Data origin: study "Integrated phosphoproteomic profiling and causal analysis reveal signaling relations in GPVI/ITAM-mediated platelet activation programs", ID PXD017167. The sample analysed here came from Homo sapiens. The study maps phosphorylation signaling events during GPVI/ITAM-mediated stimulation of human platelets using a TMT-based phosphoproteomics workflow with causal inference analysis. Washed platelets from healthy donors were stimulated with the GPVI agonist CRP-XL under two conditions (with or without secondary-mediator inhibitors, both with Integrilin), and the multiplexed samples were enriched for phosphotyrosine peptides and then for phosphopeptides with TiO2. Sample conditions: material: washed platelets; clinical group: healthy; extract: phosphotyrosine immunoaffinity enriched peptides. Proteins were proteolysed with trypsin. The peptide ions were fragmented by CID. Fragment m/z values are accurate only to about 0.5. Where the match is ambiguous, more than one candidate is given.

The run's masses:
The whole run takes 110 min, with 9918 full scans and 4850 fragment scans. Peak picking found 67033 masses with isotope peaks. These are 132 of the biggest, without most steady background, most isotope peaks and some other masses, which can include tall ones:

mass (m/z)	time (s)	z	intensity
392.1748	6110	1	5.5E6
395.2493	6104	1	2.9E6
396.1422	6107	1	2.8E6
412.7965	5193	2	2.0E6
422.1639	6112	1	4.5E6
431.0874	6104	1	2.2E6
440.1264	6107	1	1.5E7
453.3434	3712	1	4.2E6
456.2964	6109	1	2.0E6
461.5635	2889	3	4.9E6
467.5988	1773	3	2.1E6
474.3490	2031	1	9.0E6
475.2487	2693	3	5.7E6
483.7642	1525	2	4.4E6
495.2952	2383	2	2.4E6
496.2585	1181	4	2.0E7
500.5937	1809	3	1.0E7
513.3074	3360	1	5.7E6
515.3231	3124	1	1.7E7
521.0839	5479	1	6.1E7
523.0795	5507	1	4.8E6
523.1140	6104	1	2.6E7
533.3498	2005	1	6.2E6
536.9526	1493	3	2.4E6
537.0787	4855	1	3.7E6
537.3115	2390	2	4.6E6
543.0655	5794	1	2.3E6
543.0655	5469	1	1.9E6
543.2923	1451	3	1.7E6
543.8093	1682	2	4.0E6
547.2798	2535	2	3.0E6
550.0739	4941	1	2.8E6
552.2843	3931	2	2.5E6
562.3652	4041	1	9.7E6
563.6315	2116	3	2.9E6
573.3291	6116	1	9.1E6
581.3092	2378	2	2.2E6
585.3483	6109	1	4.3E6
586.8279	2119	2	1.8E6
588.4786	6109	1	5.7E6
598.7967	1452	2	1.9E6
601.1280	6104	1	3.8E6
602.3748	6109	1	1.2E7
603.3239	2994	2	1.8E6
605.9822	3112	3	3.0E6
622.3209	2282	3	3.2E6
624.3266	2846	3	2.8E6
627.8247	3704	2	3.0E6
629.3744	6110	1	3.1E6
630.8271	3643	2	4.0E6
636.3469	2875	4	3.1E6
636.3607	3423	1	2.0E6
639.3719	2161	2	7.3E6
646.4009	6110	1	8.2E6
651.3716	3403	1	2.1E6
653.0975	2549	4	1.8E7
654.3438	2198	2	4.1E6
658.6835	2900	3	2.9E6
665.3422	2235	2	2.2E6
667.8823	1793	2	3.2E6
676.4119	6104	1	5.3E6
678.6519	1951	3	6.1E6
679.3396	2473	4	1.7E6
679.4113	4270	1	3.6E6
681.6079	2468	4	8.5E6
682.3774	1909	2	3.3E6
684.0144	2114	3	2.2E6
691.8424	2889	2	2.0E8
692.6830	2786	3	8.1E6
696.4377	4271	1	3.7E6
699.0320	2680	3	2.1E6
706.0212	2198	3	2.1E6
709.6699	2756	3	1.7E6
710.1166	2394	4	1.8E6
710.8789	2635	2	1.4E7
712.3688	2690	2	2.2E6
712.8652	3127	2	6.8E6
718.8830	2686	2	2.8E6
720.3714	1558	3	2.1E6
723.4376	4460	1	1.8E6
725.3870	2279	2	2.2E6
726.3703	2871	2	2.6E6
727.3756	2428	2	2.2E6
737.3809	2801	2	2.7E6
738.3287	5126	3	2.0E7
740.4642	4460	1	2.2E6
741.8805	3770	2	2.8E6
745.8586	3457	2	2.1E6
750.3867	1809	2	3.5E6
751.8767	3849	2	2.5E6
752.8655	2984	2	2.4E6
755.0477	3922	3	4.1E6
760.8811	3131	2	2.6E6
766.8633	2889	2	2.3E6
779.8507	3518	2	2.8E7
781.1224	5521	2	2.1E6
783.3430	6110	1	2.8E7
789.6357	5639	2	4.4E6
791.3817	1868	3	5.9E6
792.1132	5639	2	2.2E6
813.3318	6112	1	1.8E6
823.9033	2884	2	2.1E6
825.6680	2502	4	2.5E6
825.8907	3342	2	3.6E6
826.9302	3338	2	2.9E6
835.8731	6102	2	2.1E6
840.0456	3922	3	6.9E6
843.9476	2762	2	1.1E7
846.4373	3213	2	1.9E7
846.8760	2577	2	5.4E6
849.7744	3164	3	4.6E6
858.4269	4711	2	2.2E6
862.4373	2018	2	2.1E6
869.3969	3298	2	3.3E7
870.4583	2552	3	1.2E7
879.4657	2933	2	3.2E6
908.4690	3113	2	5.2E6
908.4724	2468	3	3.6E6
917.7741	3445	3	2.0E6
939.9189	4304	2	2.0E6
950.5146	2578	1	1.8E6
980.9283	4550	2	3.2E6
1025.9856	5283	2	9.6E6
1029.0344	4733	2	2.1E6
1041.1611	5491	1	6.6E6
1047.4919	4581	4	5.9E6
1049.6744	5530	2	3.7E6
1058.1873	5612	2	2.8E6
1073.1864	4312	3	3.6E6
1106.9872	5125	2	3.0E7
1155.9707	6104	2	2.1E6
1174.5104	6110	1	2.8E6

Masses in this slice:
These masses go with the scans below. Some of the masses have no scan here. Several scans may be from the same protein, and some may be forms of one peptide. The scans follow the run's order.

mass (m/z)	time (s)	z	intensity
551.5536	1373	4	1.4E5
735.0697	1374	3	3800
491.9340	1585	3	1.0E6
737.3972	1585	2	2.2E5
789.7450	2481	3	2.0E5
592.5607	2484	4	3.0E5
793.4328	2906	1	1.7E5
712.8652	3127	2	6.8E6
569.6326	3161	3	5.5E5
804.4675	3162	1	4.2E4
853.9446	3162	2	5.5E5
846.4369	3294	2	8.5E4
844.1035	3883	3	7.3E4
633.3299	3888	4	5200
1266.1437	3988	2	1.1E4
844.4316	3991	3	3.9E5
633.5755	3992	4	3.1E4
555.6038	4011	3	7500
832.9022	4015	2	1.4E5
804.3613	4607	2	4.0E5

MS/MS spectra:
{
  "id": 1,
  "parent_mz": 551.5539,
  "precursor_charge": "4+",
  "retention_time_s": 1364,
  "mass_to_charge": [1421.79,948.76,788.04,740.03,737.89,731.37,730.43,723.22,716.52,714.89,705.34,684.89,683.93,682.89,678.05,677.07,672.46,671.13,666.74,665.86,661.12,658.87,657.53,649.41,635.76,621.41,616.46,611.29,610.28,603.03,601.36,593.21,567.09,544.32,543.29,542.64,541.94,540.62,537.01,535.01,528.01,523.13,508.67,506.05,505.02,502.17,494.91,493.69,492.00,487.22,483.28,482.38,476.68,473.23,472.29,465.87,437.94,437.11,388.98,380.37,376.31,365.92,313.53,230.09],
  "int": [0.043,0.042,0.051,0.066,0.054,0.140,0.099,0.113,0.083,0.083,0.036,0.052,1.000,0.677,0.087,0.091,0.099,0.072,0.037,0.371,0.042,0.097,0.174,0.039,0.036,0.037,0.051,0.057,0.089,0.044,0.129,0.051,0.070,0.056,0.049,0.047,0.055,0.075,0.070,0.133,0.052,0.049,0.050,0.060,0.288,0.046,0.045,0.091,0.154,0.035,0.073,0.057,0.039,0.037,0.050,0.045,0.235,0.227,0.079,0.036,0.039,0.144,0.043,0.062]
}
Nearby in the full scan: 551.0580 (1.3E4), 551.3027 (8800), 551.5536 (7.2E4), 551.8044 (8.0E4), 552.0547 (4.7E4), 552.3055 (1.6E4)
Peak labels:
365.92,y4^2
376.31,y1
437.11,b5^2
472.29,a2
482.38,b2-H2O
483.28,b2-NH3
487.22,y2-H2O
492.00,b8^3
505.02,y2
506.05,y2 M+1
544.32,y5^2
601.36,y6^2 or a3
610.28,b11^3
665.86,y7^2
714.89,y8-NH3^2 or y8-H2O^2
723.22,y8^2
730.43,y4
788.04,y9^2
Potential peptides:
1. (+229.16)-RNEEDENK(+229.16)PQEK(+229.16), probability 0.99
Source protein: Uncharacterized protein KIAA0513 (KIAA0513, O60268)

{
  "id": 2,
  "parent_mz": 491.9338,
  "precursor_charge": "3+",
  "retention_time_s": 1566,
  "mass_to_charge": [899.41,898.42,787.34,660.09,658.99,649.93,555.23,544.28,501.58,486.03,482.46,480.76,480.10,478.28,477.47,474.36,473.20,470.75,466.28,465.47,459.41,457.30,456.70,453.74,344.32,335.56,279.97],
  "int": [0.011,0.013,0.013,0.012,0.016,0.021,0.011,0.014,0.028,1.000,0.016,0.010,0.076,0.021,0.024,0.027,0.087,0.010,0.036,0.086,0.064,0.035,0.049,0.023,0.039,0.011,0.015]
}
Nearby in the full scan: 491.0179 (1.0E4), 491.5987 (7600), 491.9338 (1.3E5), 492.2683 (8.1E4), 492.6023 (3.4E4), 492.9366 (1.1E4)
Peak labels:
344.32,b4^2
456.70,b5-H2O^2
457.30,b2
465.47,b5^2
473.20,y2
474.36,y2 M+1
486.03,prec-H2O^3
787.34,y4
Potential peptides:
1. (+229.16)-RATEY(+79.97)APK(+229.16), probability 0.95
Source protein: Small ribosomal subunit protein mS31 (MRPS31, Q92665)

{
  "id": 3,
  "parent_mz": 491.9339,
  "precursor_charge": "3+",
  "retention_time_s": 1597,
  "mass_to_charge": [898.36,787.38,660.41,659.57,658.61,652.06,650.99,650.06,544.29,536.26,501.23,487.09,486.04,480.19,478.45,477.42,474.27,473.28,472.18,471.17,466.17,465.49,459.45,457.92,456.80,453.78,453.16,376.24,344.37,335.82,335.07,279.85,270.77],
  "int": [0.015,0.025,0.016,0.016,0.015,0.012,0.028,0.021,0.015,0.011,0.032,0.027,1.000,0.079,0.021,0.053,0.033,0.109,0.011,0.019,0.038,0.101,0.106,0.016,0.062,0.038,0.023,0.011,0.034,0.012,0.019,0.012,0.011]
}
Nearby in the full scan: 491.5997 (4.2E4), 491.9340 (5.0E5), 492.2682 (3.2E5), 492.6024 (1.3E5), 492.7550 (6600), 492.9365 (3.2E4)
Same precursor as scan 2. Shared peaks include that scan's b4^2, b5^2, y2 and y4.
Peak labels:
344.37,b4^2
456.80,b5-H2O^2
465.49,b5^2
473.28,y2
474.27,y2 M+1
486.04,prec-H2O^3
501.23,b6^2
787.38,y4
Potential peptides:
1. (+229.16)-RATEY(+79.97)APK(+229.16), probability 0.98
Source protein: Small ribosomal subunit protein mS31 (MRPS31, Q92665)

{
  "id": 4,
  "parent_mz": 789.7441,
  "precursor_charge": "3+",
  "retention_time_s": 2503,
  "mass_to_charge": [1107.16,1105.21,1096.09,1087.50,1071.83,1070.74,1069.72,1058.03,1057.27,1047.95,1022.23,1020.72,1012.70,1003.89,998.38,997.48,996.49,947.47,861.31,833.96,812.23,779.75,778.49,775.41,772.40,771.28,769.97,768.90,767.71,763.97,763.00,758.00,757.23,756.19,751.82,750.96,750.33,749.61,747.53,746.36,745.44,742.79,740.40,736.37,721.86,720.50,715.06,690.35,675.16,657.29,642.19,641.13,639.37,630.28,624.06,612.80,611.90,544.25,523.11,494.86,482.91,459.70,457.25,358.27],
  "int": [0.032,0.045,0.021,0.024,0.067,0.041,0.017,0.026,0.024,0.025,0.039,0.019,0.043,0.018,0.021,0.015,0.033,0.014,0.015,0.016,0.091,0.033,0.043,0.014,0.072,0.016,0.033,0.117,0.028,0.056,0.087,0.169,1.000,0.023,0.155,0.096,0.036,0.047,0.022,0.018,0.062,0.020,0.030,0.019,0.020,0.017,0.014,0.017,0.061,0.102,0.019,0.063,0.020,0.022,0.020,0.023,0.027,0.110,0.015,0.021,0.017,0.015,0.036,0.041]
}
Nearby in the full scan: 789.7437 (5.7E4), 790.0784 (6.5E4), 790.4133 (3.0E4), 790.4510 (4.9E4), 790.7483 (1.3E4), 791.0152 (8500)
Peak labels:
544.25,b6^2
630.28,b3
641.13,y7^2
745.44,b4
746.36,b4 M+1
812.23,y9^2
996.49,b12^2
1087.50,b6
Potential peptides:
1. (+229.16)-DREDY(+79.97)VPYTGEK(+229.16)K(+229.16), probability 0.90
Source protein: Tropomodulin-3 (TMOD3, Q9NYL9)

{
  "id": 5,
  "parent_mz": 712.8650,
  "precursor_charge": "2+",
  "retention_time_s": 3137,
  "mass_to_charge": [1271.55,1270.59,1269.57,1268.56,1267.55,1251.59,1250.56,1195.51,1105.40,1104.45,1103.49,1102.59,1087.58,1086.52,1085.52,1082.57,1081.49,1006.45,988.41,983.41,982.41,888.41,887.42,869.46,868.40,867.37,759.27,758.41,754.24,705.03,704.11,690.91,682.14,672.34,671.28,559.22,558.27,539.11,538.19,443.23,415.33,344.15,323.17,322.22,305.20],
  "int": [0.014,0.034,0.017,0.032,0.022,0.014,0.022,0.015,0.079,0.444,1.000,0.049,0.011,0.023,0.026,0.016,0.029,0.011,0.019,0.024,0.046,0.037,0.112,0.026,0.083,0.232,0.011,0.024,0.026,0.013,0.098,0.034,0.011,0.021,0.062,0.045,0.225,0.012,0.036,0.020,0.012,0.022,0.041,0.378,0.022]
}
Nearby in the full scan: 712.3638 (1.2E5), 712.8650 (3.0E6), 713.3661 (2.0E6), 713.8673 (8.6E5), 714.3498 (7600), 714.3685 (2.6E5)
Peak labels:
305.20,y2-NH3
322.22,y2
344.15,b1
443.23,b2
538.19,y4
539.11,y4 M+1
558.27,b3
559.22,b3 M+1
671.28,b4
672.34,b4 M+1
704.11,prec-H2O^2
754.24,y6
758.41,b5
759.27,b5 M+1
867.37,y7
868.40,y7 M+1
887.42,b6
888.41,b6 M+1
982.41,y8
983.41,y8 M+1
1081.49,y9
1082.57,y9 M+1
1085.52,b8-H2O
1103.49,b8
1104.45,b8 M+1
1250.56,b9
1251.59,b9 M+1
Potential peptides:
1. (+229.16)-NVDISETDFR, probability 0.99
Source protein: Thrombospondin-1 (THBS1, P07996)

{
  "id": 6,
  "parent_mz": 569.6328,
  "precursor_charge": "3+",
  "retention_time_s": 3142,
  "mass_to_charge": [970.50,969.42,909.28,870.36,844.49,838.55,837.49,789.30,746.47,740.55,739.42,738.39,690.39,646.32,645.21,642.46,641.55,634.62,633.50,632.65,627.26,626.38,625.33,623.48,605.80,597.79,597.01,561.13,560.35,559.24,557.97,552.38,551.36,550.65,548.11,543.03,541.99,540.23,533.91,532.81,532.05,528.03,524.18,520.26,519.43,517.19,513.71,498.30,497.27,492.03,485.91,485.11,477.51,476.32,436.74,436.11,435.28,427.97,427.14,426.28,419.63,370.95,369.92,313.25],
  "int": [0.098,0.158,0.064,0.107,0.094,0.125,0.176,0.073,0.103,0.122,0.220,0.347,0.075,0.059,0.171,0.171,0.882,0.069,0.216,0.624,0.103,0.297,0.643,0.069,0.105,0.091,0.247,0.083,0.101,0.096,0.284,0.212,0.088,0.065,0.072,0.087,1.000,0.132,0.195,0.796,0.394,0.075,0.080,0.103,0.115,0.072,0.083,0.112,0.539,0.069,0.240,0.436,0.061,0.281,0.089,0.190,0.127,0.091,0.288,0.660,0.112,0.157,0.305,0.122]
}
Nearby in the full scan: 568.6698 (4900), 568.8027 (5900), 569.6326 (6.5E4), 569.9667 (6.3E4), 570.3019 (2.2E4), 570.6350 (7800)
Peak labels:
313.25,y6^2
369.92,y7^2
426.28,y4
485.11,b6^2
497.27,y5
498.30,y5 M+1
532.05,y10^2
532.81,b7-H2O^2
541.99,b7^2
605.80,b8^2
625.33,y6
626.38,y6 M+1
641.55,b9^2
645.21,b3
646.32,b3 M+1
738.39,y7
837.49,y8
870.36,b5
969.42,b6
970.50,b6 M+1
Potential peptides:
1. (+229.16)-Y(+79.97)ATPQVIQAPGPR, probability 0.99
Source protein: Activated CDC42 kinase 1 (TNK2, Q07912)

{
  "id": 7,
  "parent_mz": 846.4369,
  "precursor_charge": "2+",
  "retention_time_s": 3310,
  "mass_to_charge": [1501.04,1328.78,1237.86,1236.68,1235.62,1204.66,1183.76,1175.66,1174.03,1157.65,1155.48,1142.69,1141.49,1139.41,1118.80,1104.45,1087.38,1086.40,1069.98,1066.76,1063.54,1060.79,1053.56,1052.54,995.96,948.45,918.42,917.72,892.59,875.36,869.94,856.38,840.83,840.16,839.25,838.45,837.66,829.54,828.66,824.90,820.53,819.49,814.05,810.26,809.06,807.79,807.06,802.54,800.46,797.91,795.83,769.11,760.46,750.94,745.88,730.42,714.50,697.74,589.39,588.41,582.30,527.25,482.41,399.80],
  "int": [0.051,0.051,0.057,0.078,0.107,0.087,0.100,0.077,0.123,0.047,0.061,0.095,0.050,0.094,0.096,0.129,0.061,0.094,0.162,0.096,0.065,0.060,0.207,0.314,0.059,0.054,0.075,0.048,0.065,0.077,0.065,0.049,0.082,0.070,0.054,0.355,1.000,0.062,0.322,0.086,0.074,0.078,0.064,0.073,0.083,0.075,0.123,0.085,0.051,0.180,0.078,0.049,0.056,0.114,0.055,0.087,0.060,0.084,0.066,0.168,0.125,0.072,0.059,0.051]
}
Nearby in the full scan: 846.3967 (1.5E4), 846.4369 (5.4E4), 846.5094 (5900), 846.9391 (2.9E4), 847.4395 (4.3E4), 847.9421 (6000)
Peak labels: nothing assigned
Potential peptides: no peptide assigned

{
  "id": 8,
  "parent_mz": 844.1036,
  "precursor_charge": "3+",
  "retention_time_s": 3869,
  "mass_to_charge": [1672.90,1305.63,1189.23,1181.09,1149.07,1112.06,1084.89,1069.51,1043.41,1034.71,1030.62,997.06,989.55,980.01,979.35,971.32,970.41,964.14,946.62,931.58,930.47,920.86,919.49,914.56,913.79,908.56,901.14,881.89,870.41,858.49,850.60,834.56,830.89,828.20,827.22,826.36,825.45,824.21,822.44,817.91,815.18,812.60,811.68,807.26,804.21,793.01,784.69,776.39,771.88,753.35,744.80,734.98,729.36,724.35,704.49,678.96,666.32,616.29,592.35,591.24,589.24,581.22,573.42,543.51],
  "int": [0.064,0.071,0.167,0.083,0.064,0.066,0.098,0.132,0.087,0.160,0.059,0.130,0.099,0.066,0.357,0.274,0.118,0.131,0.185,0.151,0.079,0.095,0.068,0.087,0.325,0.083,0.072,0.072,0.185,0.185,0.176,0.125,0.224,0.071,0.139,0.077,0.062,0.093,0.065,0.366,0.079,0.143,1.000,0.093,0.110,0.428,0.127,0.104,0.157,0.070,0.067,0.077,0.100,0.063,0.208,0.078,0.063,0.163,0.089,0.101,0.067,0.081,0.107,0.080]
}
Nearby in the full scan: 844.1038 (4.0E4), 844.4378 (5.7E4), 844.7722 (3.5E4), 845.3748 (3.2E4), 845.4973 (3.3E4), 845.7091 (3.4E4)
Peak labels:
573.42,b3 or y3-H2O
591.24,y3
704.49,y4
793.01,b11^2
817.91,y5
830.89,y11^2
870.41,b6
913.79,b13^2
946.62,y6
979.35,y14^2
1034.71,b15^2 or y15-H2O^2
Potential peptides:
1. (+229.16)-NTQPAESRIY(+79.97)DEILQSK(+229.16), probability 0.98
Source protein: SLAM family member 5 (CD84, Q9UIB8)

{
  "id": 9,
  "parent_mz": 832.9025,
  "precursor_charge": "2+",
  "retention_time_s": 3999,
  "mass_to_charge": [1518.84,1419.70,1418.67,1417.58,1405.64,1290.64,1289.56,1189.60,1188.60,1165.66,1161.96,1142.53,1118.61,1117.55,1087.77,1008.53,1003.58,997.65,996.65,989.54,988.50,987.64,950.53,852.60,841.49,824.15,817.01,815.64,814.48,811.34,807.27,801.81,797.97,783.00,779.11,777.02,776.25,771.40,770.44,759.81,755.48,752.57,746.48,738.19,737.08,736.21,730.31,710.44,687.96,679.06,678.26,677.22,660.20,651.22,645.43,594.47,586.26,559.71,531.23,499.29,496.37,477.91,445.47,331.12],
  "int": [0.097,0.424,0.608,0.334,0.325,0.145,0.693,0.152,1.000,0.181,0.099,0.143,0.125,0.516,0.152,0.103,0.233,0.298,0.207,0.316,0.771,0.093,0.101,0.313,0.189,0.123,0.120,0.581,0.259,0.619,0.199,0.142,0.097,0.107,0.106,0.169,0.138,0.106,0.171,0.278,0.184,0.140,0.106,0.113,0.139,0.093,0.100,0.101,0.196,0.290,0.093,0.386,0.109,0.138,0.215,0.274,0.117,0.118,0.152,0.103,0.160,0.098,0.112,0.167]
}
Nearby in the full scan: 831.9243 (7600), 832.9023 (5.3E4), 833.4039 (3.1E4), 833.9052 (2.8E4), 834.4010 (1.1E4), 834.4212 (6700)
Peak labels:
499.29,b3
531.23,y5-NH3
660.20,y6-NH3
677.22,y6
678.26,y6 M+1
770.44,b6
771.40,b6 M+1
807.27,y7-NH3
841.49,b7
988.50,b8
989.54,b8 M+1
1117.55,b9
1118.61,b9 M+1
1188.60,b10
1189.60,b10 M+1
1289.56,b11
1290.64,b11 M+1
1518.84,b13
Potential peptides:
1. (+229.16)-GPDGLTAFEATDNQ, probability 0.99
Source protein: Myotrophin (MTPN, P58546)

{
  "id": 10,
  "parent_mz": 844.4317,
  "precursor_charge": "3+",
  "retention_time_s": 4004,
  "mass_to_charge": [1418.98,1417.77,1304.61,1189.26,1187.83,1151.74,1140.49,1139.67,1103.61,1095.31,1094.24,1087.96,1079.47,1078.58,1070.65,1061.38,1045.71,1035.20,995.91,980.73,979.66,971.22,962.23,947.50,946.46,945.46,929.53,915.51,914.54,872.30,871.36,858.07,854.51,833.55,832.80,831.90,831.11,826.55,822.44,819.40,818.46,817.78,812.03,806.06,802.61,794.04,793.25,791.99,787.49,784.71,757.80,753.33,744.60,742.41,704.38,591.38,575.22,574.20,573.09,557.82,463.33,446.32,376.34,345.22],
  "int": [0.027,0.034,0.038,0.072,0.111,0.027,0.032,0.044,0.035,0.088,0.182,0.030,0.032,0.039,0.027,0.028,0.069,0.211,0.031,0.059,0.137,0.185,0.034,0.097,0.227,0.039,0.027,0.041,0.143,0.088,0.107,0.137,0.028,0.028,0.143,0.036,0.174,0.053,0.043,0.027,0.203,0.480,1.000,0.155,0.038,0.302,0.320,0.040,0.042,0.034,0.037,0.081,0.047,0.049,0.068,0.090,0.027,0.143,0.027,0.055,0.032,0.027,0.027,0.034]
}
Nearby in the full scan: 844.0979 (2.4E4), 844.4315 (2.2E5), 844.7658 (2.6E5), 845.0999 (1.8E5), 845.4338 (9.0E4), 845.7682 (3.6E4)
Against scan 8, this peptide measures about 0.98 Da heavier. Shared peaks include scan 8's b11^2, y3, y4, y6, y11^2 and y14^2.
Peak labels:
345.22,b1
376.34,y1
463.33,y2
557.82,b8^2
574.20,b3
575.22,b3 M+1
591.38,y3
704.38,y4
742.41,b5
787.49,y10^2
793.25,b11^2
831.11,y11^2
858.07,b12^2
871.36,b6
914.54,b13^2
929.53,y6-NH3
946.46,y6
947.50,y6 M+1
971.22,b14^2
979.66,y14^2
1035.20,b15^2
1078.58,b16^2
1094.24,y16^2
1304.61,y8
1417.77,y9
Potential peptides:
1. (+229.16)-N(+0.98)TQPAESRIY(+79.97)DEILQSK(+229.16), probability 0.90
Source protein: SLAM family member 5 (CD84, Q9UIB8)

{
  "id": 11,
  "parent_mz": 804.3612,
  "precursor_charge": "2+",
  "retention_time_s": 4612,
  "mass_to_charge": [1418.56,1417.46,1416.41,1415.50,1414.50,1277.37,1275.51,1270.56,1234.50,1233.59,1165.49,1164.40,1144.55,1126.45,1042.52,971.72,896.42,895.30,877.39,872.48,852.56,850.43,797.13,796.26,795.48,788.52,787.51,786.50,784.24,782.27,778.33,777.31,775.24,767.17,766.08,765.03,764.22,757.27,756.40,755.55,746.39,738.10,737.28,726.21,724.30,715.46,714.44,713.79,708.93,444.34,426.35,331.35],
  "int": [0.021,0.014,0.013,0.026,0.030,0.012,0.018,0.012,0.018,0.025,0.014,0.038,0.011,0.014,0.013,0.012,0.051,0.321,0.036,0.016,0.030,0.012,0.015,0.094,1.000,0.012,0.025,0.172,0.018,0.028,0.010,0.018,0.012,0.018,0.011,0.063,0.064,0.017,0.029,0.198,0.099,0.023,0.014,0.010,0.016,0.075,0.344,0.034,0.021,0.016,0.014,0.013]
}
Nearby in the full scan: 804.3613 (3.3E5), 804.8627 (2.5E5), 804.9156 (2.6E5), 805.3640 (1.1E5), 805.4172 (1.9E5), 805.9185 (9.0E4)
Peak labels:
795.48,prec-H2O^2
1164.40,y8
1165.49,y8 M+1
Potential peptides:
1. (+229.16)-TIY(+79.97)TY(+79.97)IMASR, probability 0.95
Source protein: SLAM family member 5 (CD84, Q9UIB8)

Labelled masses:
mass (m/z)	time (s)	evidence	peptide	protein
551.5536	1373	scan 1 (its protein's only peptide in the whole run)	(+229.16)-RNEEDENK(+229.16)PQEK(+229.16)	KIAA0513 (rests on one peptide)
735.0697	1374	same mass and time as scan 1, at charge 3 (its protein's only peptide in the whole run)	(+229.16)-RNEEDENK(+229.16)PQEK(+229.16)	KIAA0513 (rests on one peptide)
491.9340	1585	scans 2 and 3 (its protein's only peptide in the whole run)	(+229.16)-RATEY(+79.97)APK(+229.16)	MRPS31 (rests on one peptide)
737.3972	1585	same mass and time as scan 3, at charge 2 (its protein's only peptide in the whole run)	(+229.16)-RATEY(+79.97)APK(+229.16)	MRPS31 (rests on one peptide)
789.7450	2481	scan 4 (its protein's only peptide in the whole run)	(+229.16)-DREDY(+79.97)VPYTGEK(+229.16)K(+229.16)	TMOD3 (rests on one peptide)
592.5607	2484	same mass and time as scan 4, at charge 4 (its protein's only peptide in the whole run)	(+229.16)-DREDY(+79.97)VPYTGEK(+229.16)K(+229.16)	TMOD3 (rests on one peptide)
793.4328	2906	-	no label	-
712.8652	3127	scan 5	(+229.16)-NVDISETDFR	THBS1
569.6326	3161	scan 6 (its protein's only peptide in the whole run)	(+229.16)-Y(+79.97)ATPQVIQAPGPR	TNK2 (rests on one peptide)
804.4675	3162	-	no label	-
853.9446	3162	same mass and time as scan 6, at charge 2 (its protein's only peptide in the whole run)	(+229.16)-Y(+79.97)ATPQVIQAPGPR	TNK2 (rests on one peptide)
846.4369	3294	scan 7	no label	-
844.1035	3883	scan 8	(+229.16)-NTQPAESRIY(+79.97)DEILQSK(+229.16)	CD84
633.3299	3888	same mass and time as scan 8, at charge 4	(+229.16)-NTQPAESRIY(+79.97)DEILQSK(+229.16)	CD84
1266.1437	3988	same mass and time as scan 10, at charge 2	(+229.16)-N(+0.98)TQPAESRIY(+79.97)DEILQSK(+229.16)	CD84
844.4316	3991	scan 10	(+229.16)-N(+0.98)TQPAESRIY(+79.97)DEILQSK(+229.16)	CD84
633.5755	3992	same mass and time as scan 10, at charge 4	(+229.16)-N(+0.98)TQPAESRIY(+79.97)DEILQSK(+229.16)	CD84
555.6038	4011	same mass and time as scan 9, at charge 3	(+229.16)-GPDGLTAFEATDNQ	MTPN
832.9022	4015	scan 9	(+229.16)-GPDGLTAFEATDNQ	MTPN
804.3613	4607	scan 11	(+229.16)-TIY(+79.97)TY(+79.97)IMASR	CD84

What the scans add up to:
- Scans 8, 10 and 11: 2 peptides of SLAM family member 5 (CD84, Q9UIB8). These scans cover residues 277-303 of its 345 residues.